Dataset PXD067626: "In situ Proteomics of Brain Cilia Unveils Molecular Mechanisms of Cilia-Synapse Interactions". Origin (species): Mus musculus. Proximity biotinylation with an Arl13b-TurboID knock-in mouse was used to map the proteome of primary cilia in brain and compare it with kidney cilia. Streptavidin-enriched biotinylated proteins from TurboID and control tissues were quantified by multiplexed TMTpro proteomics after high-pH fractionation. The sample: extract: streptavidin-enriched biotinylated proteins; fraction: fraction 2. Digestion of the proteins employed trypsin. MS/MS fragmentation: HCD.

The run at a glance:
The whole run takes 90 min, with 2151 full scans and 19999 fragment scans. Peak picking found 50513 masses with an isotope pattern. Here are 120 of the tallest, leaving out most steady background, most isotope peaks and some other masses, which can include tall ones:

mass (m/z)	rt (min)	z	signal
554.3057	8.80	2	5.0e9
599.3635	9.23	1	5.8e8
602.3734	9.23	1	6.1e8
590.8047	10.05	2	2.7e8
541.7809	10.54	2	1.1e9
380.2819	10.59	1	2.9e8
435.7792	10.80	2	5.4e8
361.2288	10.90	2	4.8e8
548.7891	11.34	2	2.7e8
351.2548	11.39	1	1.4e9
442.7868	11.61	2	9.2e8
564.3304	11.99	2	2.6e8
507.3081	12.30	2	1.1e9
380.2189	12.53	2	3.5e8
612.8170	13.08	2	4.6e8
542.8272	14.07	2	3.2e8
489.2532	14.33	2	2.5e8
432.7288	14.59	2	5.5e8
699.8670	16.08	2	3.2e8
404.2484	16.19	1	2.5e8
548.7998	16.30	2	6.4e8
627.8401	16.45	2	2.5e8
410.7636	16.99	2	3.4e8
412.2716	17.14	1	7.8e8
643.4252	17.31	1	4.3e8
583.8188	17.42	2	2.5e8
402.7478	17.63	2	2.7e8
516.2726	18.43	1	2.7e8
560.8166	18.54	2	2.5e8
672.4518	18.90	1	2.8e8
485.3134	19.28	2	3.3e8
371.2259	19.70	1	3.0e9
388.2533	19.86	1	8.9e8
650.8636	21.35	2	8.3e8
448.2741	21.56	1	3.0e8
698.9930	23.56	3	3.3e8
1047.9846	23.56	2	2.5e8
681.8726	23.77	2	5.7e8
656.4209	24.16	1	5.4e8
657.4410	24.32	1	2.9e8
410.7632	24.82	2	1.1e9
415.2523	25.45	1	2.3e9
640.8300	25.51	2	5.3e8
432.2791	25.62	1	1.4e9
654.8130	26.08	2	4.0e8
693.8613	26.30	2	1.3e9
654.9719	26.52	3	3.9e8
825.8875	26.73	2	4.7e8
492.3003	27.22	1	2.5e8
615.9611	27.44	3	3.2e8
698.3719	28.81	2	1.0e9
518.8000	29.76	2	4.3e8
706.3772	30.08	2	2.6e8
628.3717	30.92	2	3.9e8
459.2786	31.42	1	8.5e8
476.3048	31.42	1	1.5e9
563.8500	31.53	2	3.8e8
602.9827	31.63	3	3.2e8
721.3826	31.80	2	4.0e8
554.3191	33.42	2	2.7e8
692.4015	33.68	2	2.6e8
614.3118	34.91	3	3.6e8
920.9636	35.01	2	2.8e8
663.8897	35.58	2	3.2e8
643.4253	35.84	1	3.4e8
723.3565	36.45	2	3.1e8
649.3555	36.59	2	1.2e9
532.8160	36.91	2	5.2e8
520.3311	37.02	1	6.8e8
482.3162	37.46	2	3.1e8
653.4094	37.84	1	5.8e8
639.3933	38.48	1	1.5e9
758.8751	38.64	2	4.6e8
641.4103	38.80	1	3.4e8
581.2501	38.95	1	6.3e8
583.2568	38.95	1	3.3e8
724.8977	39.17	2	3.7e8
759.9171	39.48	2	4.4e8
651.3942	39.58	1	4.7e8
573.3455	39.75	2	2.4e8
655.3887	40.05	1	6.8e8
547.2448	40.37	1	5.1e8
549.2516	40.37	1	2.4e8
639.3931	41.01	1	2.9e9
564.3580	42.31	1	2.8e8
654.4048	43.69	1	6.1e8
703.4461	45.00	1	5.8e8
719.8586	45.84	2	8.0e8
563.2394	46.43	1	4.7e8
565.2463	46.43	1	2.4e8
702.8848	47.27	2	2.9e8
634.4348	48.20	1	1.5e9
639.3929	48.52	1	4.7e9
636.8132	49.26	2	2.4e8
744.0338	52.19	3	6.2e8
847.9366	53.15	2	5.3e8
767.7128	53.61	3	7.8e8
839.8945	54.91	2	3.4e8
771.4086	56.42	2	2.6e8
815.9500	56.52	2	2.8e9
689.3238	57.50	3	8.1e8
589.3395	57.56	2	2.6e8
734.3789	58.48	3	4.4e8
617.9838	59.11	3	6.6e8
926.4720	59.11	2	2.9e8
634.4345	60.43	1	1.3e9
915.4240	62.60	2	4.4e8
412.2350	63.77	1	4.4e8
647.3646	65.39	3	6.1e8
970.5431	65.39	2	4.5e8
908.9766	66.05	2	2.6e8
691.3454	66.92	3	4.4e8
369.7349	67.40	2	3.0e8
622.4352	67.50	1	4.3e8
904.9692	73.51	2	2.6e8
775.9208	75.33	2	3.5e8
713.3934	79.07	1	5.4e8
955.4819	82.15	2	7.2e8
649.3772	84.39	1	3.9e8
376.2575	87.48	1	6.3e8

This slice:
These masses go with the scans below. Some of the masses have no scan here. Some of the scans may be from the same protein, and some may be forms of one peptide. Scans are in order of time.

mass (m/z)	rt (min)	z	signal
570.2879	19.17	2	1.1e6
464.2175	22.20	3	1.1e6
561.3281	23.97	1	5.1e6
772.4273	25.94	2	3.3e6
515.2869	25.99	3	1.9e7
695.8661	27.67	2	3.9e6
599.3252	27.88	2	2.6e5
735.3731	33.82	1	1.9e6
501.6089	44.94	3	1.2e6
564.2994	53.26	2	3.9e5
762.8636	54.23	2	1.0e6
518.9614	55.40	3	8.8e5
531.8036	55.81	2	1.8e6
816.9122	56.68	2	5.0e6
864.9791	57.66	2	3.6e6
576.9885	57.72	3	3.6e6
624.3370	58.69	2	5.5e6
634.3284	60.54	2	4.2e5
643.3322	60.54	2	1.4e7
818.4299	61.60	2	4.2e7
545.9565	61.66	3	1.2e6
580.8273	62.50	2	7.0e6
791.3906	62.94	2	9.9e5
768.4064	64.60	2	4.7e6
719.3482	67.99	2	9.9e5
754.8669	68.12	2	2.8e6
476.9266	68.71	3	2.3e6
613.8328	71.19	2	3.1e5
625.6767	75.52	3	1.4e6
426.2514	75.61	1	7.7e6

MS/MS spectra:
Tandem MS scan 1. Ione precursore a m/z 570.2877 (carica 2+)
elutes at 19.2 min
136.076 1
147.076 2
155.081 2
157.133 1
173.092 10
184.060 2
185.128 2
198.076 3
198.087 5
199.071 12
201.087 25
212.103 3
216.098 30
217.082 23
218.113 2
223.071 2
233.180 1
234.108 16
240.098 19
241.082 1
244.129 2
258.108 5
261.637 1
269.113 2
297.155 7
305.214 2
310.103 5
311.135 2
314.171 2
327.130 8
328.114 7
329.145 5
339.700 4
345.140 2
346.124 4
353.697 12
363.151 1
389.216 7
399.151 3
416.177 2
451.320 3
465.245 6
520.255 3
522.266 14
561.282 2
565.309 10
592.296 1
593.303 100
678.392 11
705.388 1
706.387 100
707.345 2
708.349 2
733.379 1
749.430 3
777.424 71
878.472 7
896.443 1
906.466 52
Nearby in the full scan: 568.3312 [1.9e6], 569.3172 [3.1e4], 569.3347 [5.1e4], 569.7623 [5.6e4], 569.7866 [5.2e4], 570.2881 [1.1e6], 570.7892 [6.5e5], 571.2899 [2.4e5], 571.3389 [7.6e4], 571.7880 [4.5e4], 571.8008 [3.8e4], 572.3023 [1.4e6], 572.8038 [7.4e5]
Top hit: [+304.2071]-C[+57.0215]GAIAEQS, firm, 99%
Annotated peaks:
234.108  y2 +QS
363.151  y3 +E
465.245  b1 +[+304.2071]-C[+57.0215]
522.266  b2 +G
593.303  b3 +A
706.387  b4 +I
777.424  b5 +A
906.466  b6 +E
216.098  y2-H2O
217.082  y2-NH3
345.140  y3-H2O
346.124  y3-NH3
416.177  y4-H2O
565.309  a3
678.392  a4
749.430  a5
878.472  a6
561.282  prec-H2O++
157.133  internal AI-CO
173.092  internal AE-CO
185.128  internal AI
201.087  internal AE
240.098  internal EQ-H2O
258.108  internal EQ
311.135  internal AEQ-H2O
314.171  internal IAE
329.145  internal AEQ
305.214  tag ion

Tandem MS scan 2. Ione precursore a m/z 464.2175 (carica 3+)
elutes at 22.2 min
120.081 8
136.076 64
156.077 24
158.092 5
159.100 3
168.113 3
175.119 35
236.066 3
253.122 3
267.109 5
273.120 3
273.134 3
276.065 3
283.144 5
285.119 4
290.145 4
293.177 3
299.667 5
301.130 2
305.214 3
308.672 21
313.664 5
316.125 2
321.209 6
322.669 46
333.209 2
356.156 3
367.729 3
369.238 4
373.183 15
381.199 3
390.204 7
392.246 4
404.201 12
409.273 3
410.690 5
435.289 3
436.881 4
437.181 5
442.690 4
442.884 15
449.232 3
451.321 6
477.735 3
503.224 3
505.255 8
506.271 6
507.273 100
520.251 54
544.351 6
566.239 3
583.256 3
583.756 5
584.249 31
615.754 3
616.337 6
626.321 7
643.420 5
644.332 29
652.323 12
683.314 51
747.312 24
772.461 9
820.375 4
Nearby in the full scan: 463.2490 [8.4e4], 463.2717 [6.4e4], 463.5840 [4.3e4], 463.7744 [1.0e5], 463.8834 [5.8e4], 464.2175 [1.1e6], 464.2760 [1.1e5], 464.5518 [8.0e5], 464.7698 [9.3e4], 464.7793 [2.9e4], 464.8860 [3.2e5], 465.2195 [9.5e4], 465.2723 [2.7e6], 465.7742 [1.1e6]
Top hit: [+304.2071]-SDHYFM[+15.9949]DR, firm, 99%
Annotated peaks:
175.119  y1 +R
290.145  y2 +D
437.181  y3 +M[+15.9949]
584.249  y4 +F
747.312  y5 +Y
442.690  y6++ +H
392.246  b1 +[+304.2071]-S
507.273  b2 +D
644.332  b3 +H
322.669  b3++
404.201  b4++ +Y
477.735  b5++ +F
158.092  y1-NH3
273.120  y2-NH3
373.183  y3-CH4SO
520.251  y4-CH4SO
566.239  y4-H2O
683.314  y5-CH4SO
820.375  y6-CH4SO
410.690  y6-CH4SO++
626.321  b3-H2O
313.664  b3-H2O++
616.337  a3
442.884  prec-CH4SO+++
273.134  internal HY-CO
301.130  internal HY
120.081  immonium F
136.076  immonium Y
305.214  tag ion

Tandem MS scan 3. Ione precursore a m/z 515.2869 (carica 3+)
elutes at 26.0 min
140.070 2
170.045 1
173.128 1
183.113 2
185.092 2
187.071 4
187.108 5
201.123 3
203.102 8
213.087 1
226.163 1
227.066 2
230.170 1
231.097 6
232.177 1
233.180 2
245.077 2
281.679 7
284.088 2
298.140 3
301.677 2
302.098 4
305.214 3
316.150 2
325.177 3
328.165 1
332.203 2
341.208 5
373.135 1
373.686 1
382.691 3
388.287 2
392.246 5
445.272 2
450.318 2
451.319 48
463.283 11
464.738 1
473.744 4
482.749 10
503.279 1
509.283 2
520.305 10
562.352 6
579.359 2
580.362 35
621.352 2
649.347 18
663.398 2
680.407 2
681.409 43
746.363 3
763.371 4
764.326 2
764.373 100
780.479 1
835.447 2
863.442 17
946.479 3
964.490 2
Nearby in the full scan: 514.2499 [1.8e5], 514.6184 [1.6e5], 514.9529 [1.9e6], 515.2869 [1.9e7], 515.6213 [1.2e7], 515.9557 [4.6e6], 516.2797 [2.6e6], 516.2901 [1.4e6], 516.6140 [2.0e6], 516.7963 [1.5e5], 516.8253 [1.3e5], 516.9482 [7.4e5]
Top hit: [+304.2071]-SAGEDVTEK[+304.2071], firm, 99%
Annotated peaks:
451.319  y1 +K[+304.2071]
226.163  y1++
580.362  y2 +E
681.409  y3 +T
341.208  y3++
780.479  y4 +V
392.246  b1 +[+304.2071]-S
463.283  b2 +A
520.305  b3 +G
649.347  b4 +E
764.373  b5 +D
863.442  b6 +V
964.490  b7 +T
562.352  y2-H2O
281.679  y2-H2O++
663.398  y3-H2O
332.203  y3-H2O++
445.272  b2-H2O
746.363  b5-H2O
946.479  b7-H2O
621.352  a4
835.447  a6
509.283  prec-H2O+++
173.128  internal VT-CO
183.113  internal VT-H2O
187.071  internal GE
201.123  internal VT
203.102  internal TE-CO
213.087  internal TE-H2O
227.066  internal ED-H2O
231.097  internal TE
245.077  internal ED
284.088  internal GED-H2O
298.140  internal DVT-H2O
302.098  internal GED
316.150  internal DVT
373.135  internal AGED
305.214  tag ion

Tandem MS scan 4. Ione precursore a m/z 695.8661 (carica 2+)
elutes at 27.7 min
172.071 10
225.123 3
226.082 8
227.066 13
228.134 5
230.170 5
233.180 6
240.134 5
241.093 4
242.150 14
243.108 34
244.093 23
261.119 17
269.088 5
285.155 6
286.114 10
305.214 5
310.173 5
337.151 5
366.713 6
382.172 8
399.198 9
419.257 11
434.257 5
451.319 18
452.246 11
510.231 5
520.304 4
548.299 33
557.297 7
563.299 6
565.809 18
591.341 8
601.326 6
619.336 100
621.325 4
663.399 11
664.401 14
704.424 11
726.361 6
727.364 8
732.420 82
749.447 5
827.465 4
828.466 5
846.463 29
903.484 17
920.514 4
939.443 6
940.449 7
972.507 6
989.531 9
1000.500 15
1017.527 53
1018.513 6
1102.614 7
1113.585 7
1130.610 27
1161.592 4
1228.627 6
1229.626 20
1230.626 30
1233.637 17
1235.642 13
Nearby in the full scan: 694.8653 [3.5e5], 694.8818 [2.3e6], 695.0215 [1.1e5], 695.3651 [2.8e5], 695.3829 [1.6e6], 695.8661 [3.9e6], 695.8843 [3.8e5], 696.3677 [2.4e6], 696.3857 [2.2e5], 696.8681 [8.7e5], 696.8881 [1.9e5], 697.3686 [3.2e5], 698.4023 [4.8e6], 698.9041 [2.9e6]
Top hit: [+304.2071]-NEAINGNLQN, firm, 99%
Annotated peaks:
261.119  y2 +QN
419.257  b1 +[+304.2071]-N
548.299  b2 +E
619.336  b3 +A
732.420  b4 +I
846.463  b5 +N
903.484  b6 +G
1017.527  b7 +N
1130.610  b8 +L
243.108  y2-H2O
244.093  y2-NH3
601.326  b3-H2O
1000.500  b7-NH3
1113.585  b8-NH3
520.304  a2
591.341  a3
704.424  a4
989.531  a7
1102.614  a8
172.071  internal NG
228.134  internal IN
242.150  internal LQ
285.155  internal ING
286.114  internal NGN
399.198  internal INGN
305.214  tag ion

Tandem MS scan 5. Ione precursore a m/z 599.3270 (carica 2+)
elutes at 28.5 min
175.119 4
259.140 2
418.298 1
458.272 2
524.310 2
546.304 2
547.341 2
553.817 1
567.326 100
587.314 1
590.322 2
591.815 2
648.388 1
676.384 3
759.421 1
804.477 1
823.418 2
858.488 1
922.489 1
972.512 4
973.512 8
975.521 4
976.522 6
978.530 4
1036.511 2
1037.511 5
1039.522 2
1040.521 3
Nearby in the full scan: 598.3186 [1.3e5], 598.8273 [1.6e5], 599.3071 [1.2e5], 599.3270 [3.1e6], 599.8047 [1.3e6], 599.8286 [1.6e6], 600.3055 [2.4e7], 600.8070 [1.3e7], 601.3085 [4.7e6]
Top hit: [+304.2071]-LEEM[+15.9949]VTR, good, 90%
Annotated peaks:
175.119  y1 +R
418.298  b1 +[+304.2071]-L
547.341  b2 +E
676.384  b3 +E
823.418  b4 +M[+15.9949]
922.489  b5 +V
259.140  y2-NH3
458.272  y4-CH4SO
587.314  y5-CH4SO
759.421  b4-CH4SO
858.488  b5-CH4SO
648.388  a3
567.326  prec-CH4SO++
590.322  prec-H2O++

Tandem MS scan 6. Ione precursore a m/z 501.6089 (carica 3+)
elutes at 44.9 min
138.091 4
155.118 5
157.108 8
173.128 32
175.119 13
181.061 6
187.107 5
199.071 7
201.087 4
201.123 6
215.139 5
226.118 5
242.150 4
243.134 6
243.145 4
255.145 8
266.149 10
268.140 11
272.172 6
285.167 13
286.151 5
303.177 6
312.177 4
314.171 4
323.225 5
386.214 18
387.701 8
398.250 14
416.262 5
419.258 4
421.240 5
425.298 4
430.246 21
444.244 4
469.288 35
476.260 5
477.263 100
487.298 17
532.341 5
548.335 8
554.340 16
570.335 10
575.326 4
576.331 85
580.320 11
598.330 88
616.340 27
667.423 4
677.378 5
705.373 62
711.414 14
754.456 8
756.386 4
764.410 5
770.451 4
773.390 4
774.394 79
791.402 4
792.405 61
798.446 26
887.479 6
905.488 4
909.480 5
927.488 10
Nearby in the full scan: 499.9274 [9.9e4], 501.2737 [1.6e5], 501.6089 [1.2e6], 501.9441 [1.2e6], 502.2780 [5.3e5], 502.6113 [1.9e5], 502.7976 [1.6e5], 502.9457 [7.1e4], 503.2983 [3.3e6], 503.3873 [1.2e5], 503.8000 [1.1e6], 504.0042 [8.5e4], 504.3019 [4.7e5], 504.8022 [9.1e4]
Top hit: [+304.2071]-GDVESIE[-18.0106]AIQR, good, 85%; else none of these, speculative, 15%
Annotated peaks:
175.119  y1 +R
303.177  y2 +Q
416.262  y3 +I
487.298  y4 +A
598.330  y5 +E[-18.0106]
711.414  y6 +I
798.446  y7 +S
927.488  y8 +E
477.263  b2 +[+304.2071]-GD
576.331  b3 +V
705.373  b4 +E
792.405  b5 +S
905.488  b6 +I
157.108  y1-H2O
285.167  y2-H2O
286.151  y2-NH3
398.250  y3-H2O
469.288  y4-H2O
580.320  y5-H2O
909.480  y8-H2O
774.394  b5-H2O
887.479  b6-H2O
548.335  a3
677.378  a4
764.410  a5
173.128  internal SI-CO
201.123  internal SI
242.150  internal IQ

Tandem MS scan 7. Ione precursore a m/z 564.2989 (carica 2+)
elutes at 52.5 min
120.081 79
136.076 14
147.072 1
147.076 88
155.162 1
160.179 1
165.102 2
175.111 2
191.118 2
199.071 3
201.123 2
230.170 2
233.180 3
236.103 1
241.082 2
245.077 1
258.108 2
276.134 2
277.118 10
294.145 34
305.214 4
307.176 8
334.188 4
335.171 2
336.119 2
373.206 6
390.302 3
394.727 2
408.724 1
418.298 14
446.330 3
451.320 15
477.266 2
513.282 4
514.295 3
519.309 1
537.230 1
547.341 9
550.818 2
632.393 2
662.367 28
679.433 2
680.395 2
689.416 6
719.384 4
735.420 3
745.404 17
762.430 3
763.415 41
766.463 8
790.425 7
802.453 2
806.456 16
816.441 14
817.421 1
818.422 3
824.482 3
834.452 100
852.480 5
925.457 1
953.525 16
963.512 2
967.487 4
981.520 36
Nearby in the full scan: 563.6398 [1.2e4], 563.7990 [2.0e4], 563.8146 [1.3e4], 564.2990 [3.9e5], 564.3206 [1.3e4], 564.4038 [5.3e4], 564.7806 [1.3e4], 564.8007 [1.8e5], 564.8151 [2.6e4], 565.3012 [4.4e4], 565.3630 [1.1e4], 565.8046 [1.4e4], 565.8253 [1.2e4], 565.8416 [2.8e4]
Top hit: [+304.2071]-LEDTAFQ, firm, 99%
Annotated peaks:
147.076  y1 +Q
294.145  y2 +F
418.298  b1 +[+304.2071]-L
547.341  b2 +E
662.367  b3 +D
763.415  b4 +T
834.452  b5 +A
981.520  b6 +F
276.134  y2-H2O
277.118  y2-NH3
745.404  b4-H2O
816.441  b5-H2O
963.512  b6-H2O
390.302  a1
735.420  a4
806.456  a5
953.525  a6
245.077  internal ED
120.081  immonium F
305.214  tag ion

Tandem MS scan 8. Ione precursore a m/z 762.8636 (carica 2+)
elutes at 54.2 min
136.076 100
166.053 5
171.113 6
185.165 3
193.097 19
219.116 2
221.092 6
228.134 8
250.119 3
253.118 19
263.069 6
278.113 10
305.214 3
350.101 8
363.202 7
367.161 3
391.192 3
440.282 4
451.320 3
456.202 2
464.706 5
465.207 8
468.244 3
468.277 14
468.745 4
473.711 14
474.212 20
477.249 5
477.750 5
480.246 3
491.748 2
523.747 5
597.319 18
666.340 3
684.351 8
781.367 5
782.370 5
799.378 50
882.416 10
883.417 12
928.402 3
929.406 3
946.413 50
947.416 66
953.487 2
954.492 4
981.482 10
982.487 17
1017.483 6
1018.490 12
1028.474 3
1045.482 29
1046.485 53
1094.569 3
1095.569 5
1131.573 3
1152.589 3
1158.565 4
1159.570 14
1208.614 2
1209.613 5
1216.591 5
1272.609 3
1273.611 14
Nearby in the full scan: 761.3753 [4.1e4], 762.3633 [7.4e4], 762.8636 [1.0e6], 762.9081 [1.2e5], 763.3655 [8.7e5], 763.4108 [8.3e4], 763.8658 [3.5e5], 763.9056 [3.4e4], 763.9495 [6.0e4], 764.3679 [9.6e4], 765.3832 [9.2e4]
Top hit: [+304.2071]-YESDM[+15.9949]VIGGYA, firm, 99%
Annotated peaks:
253.118  y2 +YA
367.161  y4 +GG
480.246  y5 +I
928.402  y9
468.277  b1 +[+304.2071]-Y
597.319  b2 +E
684.351  b3 +S
799.378  b4 +D
946.413  b5 +M[+15.9949]
1045.482  b6 +V
1158.565  b7 +I
1272.609  b9 +GG
666.340  b3-H2O
781.367  b4-H2O
882.416  b5-CH4SO
981.482  b6-CH4SO
1094.569  b7-CH4SO
1208.614  b9-CH4SO
440.282  a1
1017.483  a6
171.113  internal IG
193.097  internal GY-CO
221.092  internal GY
228.134  internal IGG
263.069  internal DM[+15.9949]
278.113  internal GGY
350.101  internal SDM[+15.9949]
136.076  immonium Y
305.214  tag ion

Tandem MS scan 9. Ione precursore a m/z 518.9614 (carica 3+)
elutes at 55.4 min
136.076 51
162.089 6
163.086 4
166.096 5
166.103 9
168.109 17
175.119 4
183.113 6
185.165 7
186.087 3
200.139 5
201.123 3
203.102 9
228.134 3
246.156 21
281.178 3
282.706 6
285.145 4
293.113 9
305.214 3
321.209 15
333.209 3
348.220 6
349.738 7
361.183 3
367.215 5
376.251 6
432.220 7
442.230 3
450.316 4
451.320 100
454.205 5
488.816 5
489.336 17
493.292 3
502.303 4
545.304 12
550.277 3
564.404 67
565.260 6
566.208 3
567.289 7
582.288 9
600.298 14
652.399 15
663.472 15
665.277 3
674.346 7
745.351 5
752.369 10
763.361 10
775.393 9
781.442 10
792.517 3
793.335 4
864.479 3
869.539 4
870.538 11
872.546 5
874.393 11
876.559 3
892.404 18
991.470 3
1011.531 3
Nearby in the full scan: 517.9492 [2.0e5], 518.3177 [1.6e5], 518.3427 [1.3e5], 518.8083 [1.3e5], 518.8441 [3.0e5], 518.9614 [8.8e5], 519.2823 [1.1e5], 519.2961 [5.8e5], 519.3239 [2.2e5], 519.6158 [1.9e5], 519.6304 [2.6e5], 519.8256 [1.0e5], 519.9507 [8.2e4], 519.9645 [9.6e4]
Top hit: QVVDSAYEVIK[+304.2071], firm, 99%
Annotated peaks:
451.320  y1 +K[+304.2071]
564.404  y2 +I
282.706  y2++
663.472  y3 +V
792.517  y4 +E
228.134  b2 +QV
442.230  b4 +VD
600.298  b6 +SA
763.361  b7 +Y
892.404  b8 +E
991.470  b9 +V
582.288  b6-H2O
745.351  b7-H2O
874.393  b8-H2O
200.139  a2
293.113  internal YE
136.076  immonium Y
305.214  tag ion

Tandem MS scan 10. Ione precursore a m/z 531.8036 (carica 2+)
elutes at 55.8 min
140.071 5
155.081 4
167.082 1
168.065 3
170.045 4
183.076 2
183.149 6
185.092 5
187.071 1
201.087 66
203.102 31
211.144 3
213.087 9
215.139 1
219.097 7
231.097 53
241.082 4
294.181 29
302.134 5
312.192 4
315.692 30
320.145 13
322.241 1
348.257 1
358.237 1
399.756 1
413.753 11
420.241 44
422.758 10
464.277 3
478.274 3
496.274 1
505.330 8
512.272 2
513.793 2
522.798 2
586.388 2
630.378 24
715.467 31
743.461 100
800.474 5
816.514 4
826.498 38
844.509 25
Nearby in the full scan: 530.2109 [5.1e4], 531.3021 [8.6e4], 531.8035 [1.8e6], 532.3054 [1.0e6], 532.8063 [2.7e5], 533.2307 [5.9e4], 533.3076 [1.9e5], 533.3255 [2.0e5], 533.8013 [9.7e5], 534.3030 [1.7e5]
Top hit: [+304.2071]-DLPITEA, good, 90%
Annotated peaks:
219.097  y2 +EA
320.145  y3 +T
420.241  b1 +[+304.2071]-D
630.378  b3 +LP
743.461  b4 +I
844.509  b5 +T
201.087  y2-H2O
302.134  y3-H2O
512.272  y5-H2O
826.498  b5-H2O
505.330  a2
715.467  a4
816.514  a5
522.798  prec-H2O++
183.149  internal LP-CO
203.102  internal TE-CO
211.144  internal LP
213.087  internal TE-H2O
215.139  internal IT
231.097  internal TE
294.181  internal PIT-H2O
312.192  internal PIT

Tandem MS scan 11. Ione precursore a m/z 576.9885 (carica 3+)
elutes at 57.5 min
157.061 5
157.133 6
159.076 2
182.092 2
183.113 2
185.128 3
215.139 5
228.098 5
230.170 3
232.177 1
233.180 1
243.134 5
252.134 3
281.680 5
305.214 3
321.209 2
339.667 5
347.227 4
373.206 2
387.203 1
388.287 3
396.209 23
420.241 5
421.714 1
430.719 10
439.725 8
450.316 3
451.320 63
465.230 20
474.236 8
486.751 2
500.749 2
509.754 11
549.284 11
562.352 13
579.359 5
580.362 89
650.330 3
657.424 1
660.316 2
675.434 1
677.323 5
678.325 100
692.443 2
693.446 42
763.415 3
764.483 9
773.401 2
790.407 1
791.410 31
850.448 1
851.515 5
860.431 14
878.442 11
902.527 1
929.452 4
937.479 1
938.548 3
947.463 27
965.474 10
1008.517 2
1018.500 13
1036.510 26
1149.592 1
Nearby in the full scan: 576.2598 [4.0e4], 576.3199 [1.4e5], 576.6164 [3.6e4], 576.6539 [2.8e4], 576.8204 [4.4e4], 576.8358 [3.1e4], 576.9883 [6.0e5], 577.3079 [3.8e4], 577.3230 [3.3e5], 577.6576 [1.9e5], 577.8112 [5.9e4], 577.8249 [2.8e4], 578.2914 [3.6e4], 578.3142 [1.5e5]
Top hit: [+304.2071]-DEELSSALEK[+304.2071], firm, 99%
Annotated peaks:
451.320  y1 +K[+304.2071]
580.362  y2 +E
693.446  y3 +L
347.227  y3++
764.483  y4 +A
851.515  y5 +S
938.548  y6 +S
420.241  b1 +[+304.2071]-D
549.284  b2 +E
678.325  b3 +E
791.410  b4 +L
878.442  b5 +S
965.474  b6 +S
1036.510  b7 +A
1149.592  b8 +L
562.352  y2-H2O
281.680  y2-H2O++
675.434  y3-H2O
660.316  b3-H2O
773.401  b4-H2O
860.431  b5-H2O
947.463  b6-H2O
1018.500  b7-H2O
650.330  a3
763.415  a4
850.448  a5
937.479  a6
1008.517  a7
157.133  internal AL-CO
159.076  internal SA
185.128  internal AL
215.139  internal EL-CO
243.134  internal EL
305.214  tag ion

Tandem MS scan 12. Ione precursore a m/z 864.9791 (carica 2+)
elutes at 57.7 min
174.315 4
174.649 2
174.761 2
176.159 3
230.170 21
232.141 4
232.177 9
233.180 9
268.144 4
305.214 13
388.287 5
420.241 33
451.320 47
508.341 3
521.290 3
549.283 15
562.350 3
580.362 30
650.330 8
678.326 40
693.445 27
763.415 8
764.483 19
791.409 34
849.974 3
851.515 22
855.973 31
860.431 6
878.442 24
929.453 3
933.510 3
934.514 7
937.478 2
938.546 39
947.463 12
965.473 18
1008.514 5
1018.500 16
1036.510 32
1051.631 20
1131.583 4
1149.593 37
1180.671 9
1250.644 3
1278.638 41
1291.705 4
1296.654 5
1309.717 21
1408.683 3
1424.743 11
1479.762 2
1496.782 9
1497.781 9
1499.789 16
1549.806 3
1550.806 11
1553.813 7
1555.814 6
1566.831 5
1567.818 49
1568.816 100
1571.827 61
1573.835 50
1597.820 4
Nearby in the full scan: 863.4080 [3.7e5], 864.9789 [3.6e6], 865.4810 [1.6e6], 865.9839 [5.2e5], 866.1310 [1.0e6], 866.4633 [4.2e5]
The same neutral mass as scan 11, in a different charge state and at about the same time. The peaks in common include that scan's b7, b8, y1, y2, y3, y4, y5 and y6.
Top hit: [+304.2071]-DEELSSALEK[+304.2071], firm, 99%
Annotated peaks:
451.320  y1 +K[+304.2071]
580.362  y2 +E
693.445  y3 +L
764.483  y4 +A
851.515  y5 +S
938.546  y6 +S
1051.631  y7 +L
1180.671  y8 +E
1309.717  y9 +E
420.241  b1 +[+304.2071]-D
549.283  b2 +E
678.326  b3 +E
791.409  b4 +L
878.442  b5 +S
965.473  b6 +S
1036.510  b7 +A
1149.593  b8 +L
1278.638  b9 +E
562.350  y2-H2O
1291.705  y9-H2O
860.431  b5-H2O
947.463  b6-H2O
1018.500  b7-H2O
1131.583  b8-H2O
521.290  a2
650.330  a3
763.415  a4
937.478  a6
1008.514  a7
1250.644  a9
855.973  prec-H2O++
305.214  tag ion

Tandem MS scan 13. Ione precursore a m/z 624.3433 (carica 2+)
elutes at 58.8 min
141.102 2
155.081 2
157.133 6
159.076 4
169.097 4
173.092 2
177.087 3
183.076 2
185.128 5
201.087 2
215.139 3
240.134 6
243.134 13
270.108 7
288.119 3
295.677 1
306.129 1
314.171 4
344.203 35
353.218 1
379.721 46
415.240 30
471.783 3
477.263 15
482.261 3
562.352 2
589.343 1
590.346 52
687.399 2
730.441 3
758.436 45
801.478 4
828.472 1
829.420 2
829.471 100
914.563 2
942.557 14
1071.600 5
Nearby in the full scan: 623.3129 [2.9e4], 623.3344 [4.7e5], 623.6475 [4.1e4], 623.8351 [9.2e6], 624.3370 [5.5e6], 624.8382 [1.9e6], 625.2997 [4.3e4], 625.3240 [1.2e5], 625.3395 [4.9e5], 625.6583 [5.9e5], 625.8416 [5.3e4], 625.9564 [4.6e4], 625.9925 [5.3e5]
Top hit: [+304.2071]-GDLPAALEAS, firm, 99%
Annotated peaks:
177.087  y2 +AS
306.129  y3 +E
477.263  b2 +[+304.2071]-GD
590.346  b3 +L
687.399  b4 +P
758.436  b5 +A
829.471  b6 +A
942.557  b7 +L
1071.600  b8 +E
159.076  y2-H2O
288.119  y3-H2O
562.352  a3
730.441  a5
801.478  a6
914.563  a7
141.102  internal PA-CO
157.133  internal AL-CO
169.097  internal PA
173.092  internal EA-CO
183.076  internal EA-H2O
185.128  internal AL
201.087  internal EA
215.139  internal LE-CO
240.134  internal PAA
243.134  internal LE
314.171  internal ALE
353.218  internal LPAA
482.261  internal PAALE

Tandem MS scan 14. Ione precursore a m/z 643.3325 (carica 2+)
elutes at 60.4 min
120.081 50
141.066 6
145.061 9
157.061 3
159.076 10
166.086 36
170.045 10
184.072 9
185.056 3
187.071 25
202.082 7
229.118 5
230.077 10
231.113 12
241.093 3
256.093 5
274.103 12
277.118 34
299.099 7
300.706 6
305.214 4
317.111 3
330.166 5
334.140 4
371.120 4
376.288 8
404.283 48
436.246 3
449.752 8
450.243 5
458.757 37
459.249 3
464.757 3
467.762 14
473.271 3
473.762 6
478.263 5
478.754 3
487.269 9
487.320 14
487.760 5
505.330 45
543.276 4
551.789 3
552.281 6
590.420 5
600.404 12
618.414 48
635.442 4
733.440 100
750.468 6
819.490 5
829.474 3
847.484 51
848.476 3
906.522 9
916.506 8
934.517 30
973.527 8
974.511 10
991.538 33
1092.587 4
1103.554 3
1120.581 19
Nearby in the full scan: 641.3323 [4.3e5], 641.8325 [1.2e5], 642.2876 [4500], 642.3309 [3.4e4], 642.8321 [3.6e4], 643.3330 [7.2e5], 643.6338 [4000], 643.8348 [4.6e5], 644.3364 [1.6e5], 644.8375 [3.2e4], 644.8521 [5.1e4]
Top hit: [+304.2071]-VTLDNSGEF, firm, 99%
Annotated peaks:
166.086  y1 +F
404.283  b1 +[+304.2071]-V
505.330  b2 +T
618.414  b3 +L
733.440  b4 +D
847.484  b5 +N
934.517  b6 +S
991.538  b7 +G
1120.581  b8 +E
277.118  y2-H2O
334.140  y3-H2O
487.320  b2-H2O
600.404  b3-H2O
829.474  b5-H2O
916.506  b6-H2O
973.527  b7-H2O
974.511  b7-NH3
1103.554  b8-NH3
376.288  a1
590.420  a3
819.490  a5
906.522  a6
1092.587  a8
145.061  internal SG
159.076  internal GE-CO
184.072  internal NS-H2O
187.071  internal GE
202.082  internal NS
229.118  internal LD
230.077  internal DN
256.093  internal SGE-H2O
274.103  internal SGE
299.099  internal DNS-H2O
317.111  internal DNS
330.166  internal TLD
120.081  immonium F
305.214  tag ion

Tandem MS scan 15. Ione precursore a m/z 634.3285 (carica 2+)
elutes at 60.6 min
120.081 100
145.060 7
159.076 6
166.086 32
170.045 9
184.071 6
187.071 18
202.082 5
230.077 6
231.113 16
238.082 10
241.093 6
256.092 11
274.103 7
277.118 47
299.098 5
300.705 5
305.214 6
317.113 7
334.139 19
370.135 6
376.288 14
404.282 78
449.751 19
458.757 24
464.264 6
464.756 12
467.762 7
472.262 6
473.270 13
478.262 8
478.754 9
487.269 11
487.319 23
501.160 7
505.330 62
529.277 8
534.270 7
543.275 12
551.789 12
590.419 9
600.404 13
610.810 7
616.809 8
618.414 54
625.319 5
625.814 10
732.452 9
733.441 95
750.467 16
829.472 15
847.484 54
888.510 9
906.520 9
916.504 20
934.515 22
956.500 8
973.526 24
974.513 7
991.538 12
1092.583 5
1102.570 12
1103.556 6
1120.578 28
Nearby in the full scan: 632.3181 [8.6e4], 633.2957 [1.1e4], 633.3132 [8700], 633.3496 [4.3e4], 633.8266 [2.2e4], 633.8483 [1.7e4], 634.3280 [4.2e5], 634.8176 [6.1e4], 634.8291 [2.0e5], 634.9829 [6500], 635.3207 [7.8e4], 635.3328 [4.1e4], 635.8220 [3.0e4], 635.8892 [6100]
Against scan 14, this peptide measures about 18.01 Da lighter. Shared peaks include scan 14's b1, b2, b3, b4, b5, b6, b7 and y1. Moved by the same mass: scan 14's b8 to 1102.570.
Top hit: [+304.2071]-VTLDNSGE[-18.0106]F, fair, 80%; else none of these, speculative, 20%
Annotated peaks:
166.086  y1 +F
277.118  y2 +E[-18.0106]
334.139  y3 +G
404.282  b1 +[+304.2071]-V
505.330  b2 +T
618.414  b3 +L
733.441  b4 +D
847.484  b5 +N
934.515  b6 +S
991.538  b7 +G
1102.570  b8 +E[-18.0106]
487.319  b2-H2O
600.404  b3-H2O
829.472  b5-H2O
916.504  b6-H2O
973.526  b7-H2O
974.513  b7-NH3
376.288  a1
590.419  a3
906.520  a6
625.319  prec-H2O++
625.814  prec-NH3++
145.060  internal SG
184.071  internal NS-H2O
202.082  internal NS
230.077  internal DN
238.082  internal SGE[-18.0106]-H2O
256.092  internal SGE[-18.0106]
370.135  internal NSGE[-18.0106]
120.081  immonium F
305.214  tag ion

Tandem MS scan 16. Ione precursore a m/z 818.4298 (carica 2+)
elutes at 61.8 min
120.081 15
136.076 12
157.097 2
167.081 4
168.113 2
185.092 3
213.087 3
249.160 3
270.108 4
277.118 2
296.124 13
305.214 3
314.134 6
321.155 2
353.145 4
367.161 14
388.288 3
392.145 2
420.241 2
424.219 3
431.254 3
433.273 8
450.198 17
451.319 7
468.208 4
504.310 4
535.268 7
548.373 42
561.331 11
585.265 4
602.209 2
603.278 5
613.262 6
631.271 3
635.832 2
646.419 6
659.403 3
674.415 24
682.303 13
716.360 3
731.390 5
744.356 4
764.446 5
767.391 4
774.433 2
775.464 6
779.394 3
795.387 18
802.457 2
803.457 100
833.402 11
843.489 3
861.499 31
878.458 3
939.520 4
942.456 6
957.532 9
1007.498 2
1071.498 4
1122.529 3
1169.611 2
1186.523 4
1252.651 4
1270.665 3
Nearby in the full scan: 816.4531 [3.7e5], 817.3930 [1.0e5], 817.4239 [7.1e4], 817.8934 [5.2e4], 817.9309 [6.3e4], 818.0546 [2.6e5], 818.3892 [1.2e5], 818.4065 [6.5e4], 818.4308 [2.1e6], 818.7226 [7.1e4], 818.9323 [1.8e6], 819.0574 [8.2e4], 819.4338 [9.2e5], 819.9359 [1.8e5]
Top hit: [+304.2071]-QAGIEPGPDTYLA, firm, 99%
Annotated peaks:
833.402  y8
433.273  b1 +[+304.2071]-Q
504.310  b2 +A
561.331  b3 +G
674.415  b4 +I
803.457  b5 +E
957.532  b7 +PG
1169.611  b9 +PD
1270.665  b10 +T
939.520  b7-H2O
1252.651  b10-H2O
646.419  a4
775.464  a5
270.108  internal GPD
296.124  internal PDT-H2O
314.134  internal PDT
367.161  internal PGPD
468.208  internal PGPDT
631.271  internal PGPDTY
136.076  immonium Y
305.214  tag ion

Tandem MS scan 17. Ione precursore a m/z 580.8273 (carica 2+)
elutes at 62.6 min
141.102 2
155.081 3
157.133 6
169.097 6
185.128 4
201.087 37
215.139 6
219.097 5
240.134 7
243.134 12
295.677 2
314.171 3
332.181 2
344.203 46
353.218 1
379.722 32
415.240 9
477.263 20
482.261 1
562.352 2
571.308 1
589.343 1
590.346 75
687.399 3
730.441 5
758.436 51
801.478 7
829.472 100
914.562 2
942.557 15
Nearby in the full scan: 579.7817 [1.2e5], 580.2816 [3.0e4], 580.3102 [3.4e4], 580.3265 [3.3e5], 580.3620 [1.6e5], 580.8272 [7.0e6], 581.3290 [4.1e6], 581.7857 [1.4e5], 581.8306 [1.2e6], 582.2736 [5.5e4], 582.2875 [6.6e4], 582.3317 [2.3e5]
Relative to scan 13, this peptide measures about 87.03 Da lighter. Recurring here: scan 13's b2, b3, b4, b5, b6 and b7. Shifted by that mass: scan 13's y3 to 219.097 (y2 here).
Top hit: [+304.2071]-GDLPAALEA, firm, 99%
Annotated peaks:
219.097  y2 +EA
332.181  y3 +L
571.308  y6 +PAA
477.263  b2 +[+304.2071]-GD
590.346  b3 +L
687.399  b4 +P
758.436  b5 +A
829.472  b6 +A
942.557  b7 +L
201.087  y2-H2O
314.171  y3-H2O
562.352  a3
730.441  a5
801.478  a6
914.562  a7
141.102  internal PA-CO
157.133  internal AL-CO
169.097  internal PA
185.128  internal AL
215.139  internal LE-CO
240.134  internal PAA
243.134  internal LE
353.218  internal LPAA
482.261  internal PAALE

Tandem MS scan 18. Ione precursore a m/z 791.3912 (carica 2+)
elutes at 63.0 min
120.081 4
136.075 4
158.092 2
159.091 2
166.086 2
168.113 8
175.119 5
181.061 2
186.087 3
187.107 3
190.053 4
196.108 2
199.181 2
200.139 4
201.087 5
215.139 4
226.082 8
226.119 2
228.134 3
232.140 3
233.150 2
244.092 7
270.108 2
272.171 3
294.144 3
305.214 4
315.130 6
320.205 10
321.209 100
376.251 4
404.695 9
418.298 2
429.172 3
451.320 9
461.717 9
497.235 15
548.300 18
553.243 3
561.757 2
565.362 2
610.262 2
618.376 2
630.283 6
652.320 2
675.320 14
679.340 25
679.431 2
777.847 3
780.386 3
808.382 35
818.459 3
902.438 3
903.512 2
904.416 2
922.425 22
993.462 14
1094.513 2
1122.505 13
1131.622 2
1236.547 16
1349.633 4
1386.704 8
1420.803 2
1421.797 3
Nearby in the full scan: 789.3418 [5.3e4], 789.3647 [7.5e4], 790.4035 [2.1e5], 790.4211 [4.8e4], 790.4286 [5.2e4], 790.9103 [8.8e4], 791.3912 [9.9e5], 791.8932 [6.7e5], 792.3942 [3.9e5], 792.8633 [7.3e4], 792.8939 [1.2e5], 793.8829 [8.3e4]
Top hit: [+304.2071]-AGDMENAENILT, firm, 99%
Annotated peaks:
233.150  y2 +LT
376.251  b1 +[+304.2071]-A
548.300  b3 +GD
679.340  b4 +M
808.382  b5 +E
922.425  b6 +N
993.462  b7 +A
1122.505  b8 +E
1236.547  b9 +N
1349.633  b10 +I
215.139  y2-H2O
904.416  b6-H2O
780.386  a5
1094.513  a8
315.130  internal ENA
429.172  internal NAEN
305.214  tag ion

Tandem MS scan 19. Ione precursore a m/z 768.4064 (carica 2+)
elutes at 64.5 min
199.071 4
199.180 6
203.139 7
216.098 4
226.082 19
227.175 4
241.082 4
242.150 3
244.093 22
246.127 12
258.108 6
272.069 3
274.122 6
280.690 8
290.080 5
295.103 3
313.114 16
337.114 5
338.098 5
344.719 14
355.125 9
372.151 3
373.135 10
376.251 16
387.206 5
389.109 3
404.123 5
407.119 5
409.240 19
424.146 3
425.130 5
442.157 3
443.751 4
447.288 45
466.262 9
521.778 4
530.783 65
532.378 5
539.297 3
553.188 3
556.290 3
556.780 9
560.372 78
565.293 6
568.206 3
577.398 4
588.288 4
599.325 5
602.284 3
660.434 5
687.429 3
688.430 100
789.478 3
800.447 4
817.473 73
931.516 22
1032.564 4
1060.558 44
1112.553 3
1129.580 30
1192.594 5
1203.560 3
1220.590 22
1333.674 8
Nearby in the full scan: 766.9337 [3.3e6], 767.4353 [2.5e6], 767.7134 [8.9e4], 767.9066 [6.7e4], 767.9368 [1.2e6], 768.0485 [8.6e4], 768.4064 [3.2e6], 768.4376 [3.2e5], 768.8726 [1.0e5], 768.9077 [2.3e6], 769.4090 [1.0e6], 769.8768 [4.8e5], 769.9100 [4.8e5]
Top hit: [+304.2071]-AALQENEC[+57.0215]LLA, firm, 99%
Annotated peaks:
203.139  y2 +LA
376.251  b1 +[+304.2071]-A
447.288  b2 +A
560.372  b3 +L
688.430  b4 +Q
817.473  b5 +E
931.516  b6 +N
1060.558  b7 +E
1220.590  b8 +C[+57.0215]
1333.674  b9 +L
800.447  b5-NH3
1203.560  b8-NH3
532.378  a3
660.434  a4
789.478  a5
1032.564  a7
1192.594  a8
199.180  internal LL-CO
216.098  internal EN-CO
226.082  internal EN-H2O
227.175  internal LL
242.150  internal LQ
244.093  internal EN
246.127  internal C[+57.0215]L-CO
258.108  internal QE
272.069  internal EC[+57.0215]-H2O
274.122  internal C[+57.0215]L
290.080  internal EC[+57.0215]
355.125  internal ENE-H2O
372.151  internal QEN
373.135  internal ENE
387.206  internal C[+57.0215]LL
404.123  internal NEC[+57.0215]

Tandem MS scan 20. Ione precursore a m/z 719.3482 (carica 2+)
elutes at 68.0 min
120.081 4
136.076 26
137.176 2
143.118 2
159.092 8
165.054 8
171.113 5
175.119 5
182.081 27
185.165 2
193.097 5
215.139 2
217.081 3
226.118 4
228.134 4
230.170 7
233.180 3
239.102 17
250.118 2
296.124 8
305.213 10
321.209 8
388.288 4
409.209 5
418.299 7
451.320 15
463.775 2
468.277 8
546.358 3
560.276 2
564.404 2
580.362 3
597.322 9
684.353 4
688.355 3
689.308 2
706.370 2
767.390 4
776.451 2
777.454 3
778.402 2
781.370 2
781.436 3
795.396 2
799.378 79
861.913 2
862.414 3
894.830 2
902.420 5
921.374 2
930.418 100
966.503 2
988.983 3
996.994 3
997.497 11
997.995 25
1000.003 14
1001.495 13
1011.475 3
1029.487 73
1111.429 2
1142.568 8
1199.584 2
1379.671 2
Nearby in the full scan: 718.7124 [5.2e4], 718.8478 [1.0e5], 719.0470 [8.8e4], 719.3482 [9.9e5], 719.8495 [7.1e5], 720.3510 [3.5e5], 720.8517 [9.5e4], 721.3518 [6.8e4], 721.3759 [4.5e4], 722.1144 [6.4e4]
Compared with scan 8, the neutral mass is about 87.03 Da lighter. Recurring here: scan 8's b1, b2, b3 and b4.
Top hit: [+304.2071]-YESDMVIGGY, firm, 99%
Annotated peaks:
182.081  y1 +Y
239.102  y2 +G
296.124  y3 +G
409.209  y4 +I
468.277  b1 +[+304.2071]-Y
597.322  b2 +E
684.353  b3 +S
799.378  b4 +D
930.418  b5 +M
1029.487  b6 +V
1142.568  b7 +I
1199.584  b8 +G
781.370  b4-H2O
1011.475  b6-H2O
902.420  a5
1001.495  a6
143.118  internal IG-CO
171.113  internal IG
217.081  internal ES
228.134  internal IGG
136.076  immonium Y
305.213  tag ion

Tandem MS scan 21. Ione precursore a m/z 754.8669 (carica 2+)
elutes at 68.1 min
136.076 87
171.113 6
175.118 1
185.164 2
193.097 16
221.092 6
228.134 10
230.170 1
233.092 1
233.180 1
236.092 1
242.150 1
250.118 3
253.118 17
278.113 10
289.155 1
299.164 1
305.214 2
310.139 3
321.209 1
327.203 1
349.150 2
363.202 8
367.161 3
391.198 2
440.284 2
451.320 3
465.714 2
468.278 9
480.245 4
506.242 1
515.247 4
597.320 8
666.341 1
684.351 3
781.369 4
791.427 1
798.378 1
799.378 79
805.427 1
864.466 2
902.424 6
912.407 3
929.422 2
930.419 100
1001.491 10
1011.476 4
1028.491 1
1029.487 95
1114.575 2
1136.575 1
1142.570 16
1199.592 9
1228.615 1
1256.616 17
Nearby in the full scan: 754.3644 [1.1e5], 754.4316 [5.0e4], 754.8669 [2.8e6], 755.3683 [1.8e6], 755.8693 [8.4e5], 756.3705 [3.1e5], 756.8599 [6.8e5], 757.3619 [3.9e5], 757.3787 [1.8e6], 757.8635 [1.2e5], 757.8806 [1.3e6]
Relative to scan 8, this peptide measures about 15.99 Da lighter. Shared peaks include scan 8's b1, b2, b3, b4, y2, y4 and y5. Moved by the same mass: that scan's b5 to 930.419, b6 to 1029.487, b7 to 1142.570, b9 to 1256.616, y9 to 912.407.
Top hit: [+304.2071]-YESDMVIGGYA, firm, 99%
Annotated peaks:
253.118  y2 +YA
310.139  y3 +G
367.161  y4 +G
480.245  y5 +I
912.407  y9
468.278  b1 +[+304.2071]-Y
597.320  b2 +E
684.351  b3 +S
799.378  b4 +D
930.419  b5 +M
1029.487  b6 +V
1142.570  b7 +I
1199.592  b8 +G
1256.616  b9 +G
349.150  y4-H2O
666.341  b3-H2O
781.369  b4-H2O
1011.476  b6-H2O
440.284  a1
902.424  a5
1001.491  a6
1114.575  a7
1228.615  a9
171.113  internal IG
193.097  internal GY-CO
221.092  internal GY
228.134  internal IGG
278.113  internal GGY
327.203  internal VIGG
391.198  internal IGGY
136.076  immonium Y
305.214  tag ion

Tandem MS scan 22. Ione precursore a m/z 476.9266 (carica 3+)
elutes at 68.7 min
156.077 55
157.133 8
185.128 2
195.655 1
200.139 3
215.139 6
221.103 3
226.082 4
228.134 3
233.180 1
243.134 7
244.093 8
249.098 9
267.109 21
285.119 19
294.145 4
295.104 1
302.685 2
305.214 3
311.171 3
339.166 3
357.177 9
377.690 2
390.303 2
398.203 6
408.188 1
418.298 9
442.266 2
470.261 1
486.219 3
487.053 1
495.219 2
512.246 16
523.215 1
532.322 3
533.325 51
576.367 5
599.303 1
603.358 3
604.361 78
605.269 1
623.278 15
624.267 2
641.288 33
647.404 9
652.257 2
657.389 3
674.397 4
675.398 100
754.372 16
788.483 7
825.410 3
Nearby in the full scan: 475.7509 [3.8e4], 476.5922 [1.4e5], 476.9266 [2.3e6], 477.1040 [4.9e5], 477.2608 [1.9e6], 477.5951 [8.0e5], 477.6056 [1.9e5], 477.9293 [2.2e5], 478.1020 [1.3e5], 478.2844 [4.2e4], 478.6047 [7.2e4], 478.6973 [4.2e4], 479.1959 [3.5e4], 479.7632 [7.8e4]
Top hit: [+304.2071]-LDAAIENIEH, firm, 99%
Annotated peaks:
156.077  y1 +H
285.119  y2 +E
398.203  y3 +I
512.246  y4 +N
641.288  y5 +E
754.372  y6 +I
377.690  y6++
825.410  y7 +A
418.298  b1 +[+304.2071]-L
533.325  b2 +D
604.361  b3 +A
675.398  b4 +A
788.483  b5 +I
267.109  y2-H2O
495.219  y4-NH3
623.278  y5-H2O
624.267  y5-NH3
657.389  b4-H2O
390.303  a1
576.367  a3
647.404  a4
157.133  internal AI-CO
185.128  internal AI
200.139  internal NI-CO
215.139  internal IE-CO
226.082  internal EN-H2O
228.134  internal NI
243.134  internal IE
244.093  internal EN
339.166  internal IEN-H2O
357.177  internal IEN
470.261  internal IENI
486.219  internal ENIE
305.214  tag ion

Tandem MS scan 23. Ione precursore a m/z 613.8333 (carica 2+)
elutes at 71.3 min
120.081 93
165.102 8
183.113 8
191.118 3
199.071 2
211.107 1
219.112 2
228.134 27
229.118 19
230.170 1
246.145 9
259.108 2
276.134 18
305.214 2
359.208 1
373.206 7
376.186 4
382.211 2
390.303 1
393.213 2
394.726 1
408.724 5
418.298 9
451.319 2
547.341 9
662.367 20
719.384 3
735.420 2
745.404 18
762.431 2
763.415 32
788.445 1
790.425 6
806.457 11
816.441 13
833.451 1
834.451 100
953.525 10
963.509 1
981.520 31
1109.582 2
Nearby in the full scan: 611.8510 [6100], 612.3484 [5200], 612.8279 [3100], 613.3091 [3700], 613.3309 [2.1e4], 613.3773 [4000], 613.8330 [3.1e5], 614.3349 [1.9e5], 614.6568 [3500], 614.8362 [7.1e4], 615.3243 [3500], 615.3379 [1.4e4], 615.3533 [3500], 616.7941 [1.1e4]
Compared with scan 7, this peptide measures about 99.07 Da heavier. Recurring here: that scan's b1, b2, b3, b4, b5 and b6. Shifted by that mass: that scan's y1 to 246.145 (y2 here), y2 to 393.213 (y3 here).
Top hit: [+304.2071]-LEDTAFQV, firm, 99%
Annotated peaks:
246.145  y2 +QV
393.213  y3 +F
418.298  b1 +[+304.2071]-L
547.341  b2 +E
662.367  b3 +D
763.415  b4 +T
834.451  b5 +A
981.520  b6 +F
1109.582  b7 +Q
228.134  y2-H2O
229.118  y2-NH3
376.186  y3-NH3
745.404  b4-H2O
816.441  b5-H2O
963.509  b6-H2O
390.303  a1
735.420  a4
806.457  a5
953.525  a6
191.118  internal AF-CO
219.112  internal AF
276.134  internal FQ
120.081  immonium F
305.214  tag ion

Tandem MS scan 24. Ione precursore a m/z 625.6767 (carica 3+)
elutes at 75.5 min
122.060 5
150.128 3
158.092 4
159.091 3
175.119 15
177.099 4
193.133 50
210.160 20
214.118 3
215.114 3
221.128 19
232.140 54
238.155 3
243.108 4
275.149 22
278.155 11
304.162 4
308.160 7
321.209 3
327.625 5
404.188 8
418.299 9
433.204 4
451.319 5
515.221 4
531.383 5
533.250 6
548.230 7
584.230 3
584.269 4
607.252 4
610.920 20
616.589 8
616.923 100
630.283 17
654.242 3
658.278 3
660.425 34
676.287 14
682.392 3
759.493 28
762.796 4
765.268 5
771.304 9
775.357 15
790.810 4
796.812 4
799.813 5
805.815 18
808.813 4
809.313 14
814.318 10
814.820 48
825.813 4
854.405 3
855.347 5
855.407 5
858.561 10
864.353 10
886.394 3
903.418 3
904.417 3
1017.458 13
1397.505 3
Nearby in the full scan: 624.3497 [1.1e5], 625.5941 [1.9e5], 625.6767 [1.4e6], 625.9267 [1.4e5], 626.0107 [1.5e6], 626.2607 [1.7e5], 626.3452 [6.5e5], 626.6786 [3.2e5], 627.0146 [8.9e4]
Top hit: [+304.2071]-ILEVVNQVQDEER, firm, 99%
Annotated peaks:
175.119  y1 +R
304.162  y2 +E
433.204  y3 +E
548.230  y4 +D
676.287  y5 +Q
775.357  y6 +V
903.418  y7 +Q
1017.458  y8 +N
418.299  b1 +[+304.2071]-I
531.383  b2 +L
660.425  b3 +E
759.493  b4 +V
858.561  b5 +V
158.092  y1-NH3
658.278  y5-H2O
886.394  y7-NH3
904.417  y7 isotope

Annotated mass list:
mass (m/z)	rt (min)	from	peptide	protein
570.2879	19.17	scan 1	[+304.2071]-C[+57.0215]GAIAEQS	Lrpprc
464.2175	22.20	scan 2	[+304.2071]-SDHYFM[+15.9949]DR	Lrpprc
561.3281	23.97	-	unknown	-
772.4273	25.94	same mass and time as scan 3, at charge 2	[+304.2071]-SAGEDVTEK[+304.2071]	Lrpprc
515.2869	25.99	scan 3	[+304.2071]-SAGEDVTEK[+304.2071]	Lrpprc
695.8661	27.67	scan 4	[+304.2071]-NEAINGNLQN	Lrpprc
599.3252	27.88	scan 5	[+304.2071]-LEEM[+15.9949]VTR	Tsg101
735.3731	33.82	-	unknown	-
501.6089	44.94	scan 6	[+304.2071]-GDVESIE[-18.0106]AIQR	Lrpprc
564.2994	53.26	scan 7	[+304.2071]-LEDTAFQ	Lrpprc
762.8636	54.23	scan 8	[+304.2071]-YESDM[+15.9949]VIGGYA	Lrpprc
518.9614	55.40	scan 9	QVVDSAYEVIK[+304.2071]	Ldha
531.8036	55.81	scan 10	[+304.2071]-DLPITEA	Lrpprc
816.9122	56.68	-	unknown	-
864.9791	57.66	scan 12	[+304.2071]-DEELSSALEK[+304.2071]	Tsg101
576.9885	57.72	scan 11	[+304.2071]-DEELSSALEK[+304.2071]	Tsg101
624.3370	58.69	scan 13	[+304.2071]-GDLPAALEAS	Lrpprc
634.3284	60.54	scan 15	[+304.2071]-VTLDNSGE[-18.0106]F (uncertain)	Endod1, if the peptide is right
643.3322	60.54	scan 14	[+304.2071]-VTLDNSGEF	Endod1
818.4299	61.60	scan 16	[+304.2071]-QAGIEPGPDTYLA	Lrpprc
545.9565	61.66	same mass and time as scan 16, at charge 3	[+304.2071]-QAGIEPGPDTYLA	Lrpprc
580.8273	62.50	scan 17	[+304.2071]-GDLPAALEA	Lrpprc
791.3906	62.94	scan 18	[+304.2071]-AGDMENAENILT	Lrpprc
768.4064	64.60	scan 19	[+304.2071]-AALQENEC[+57.0215]LLA	Lrpprc
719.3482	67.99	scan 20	[+304.2071]-YESDMVIGGY	Lrpprc
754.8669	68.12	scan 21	[+304.2071]-YESDMVIGGYA	Lrpprc
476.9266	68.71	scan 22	[+304.2071]-LDAAIENIEH	Lrpprc
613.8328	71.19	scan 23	[+304.2071]-LEDTAFQV	Lrpprc
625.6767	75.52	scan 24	[+304.2071]-ILEVVNQVQDEER	Endod1
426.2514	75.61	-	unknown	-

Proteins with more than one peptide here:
- Scans 1, 2, 3, 4, 6, 7, 8, 10, 13, 16, 17, 18, 19, 20, 21, 22 and 23: 16 peptides of Leucine-rich PPR motif-containing protein, mitochondrial (Lrpprc, Q6PB66). These scans cover residues 226-232, 244-255, 259-271, 295-302, 349-356, 492-502, 513-522, 704-714, 835-844, 1028-1036, 1152-1162, 1191-1200 and 1275-1282 of its 1392 residues.
- Scans 5, 11 and 12: 2 peptides of Tumor susceptibility gene 101 protein (Tsg101, Q61187). These scans cover residues 271-277 and 296-305 of its 391 residues.
- Scans 14 and 24: 2 peptides of Endonuclease domain-containing 1 protein (Endod1, Q8C522). These scans cover residues 282-294 and 493-501 of its 501 residues. Scan 15 may belong here too.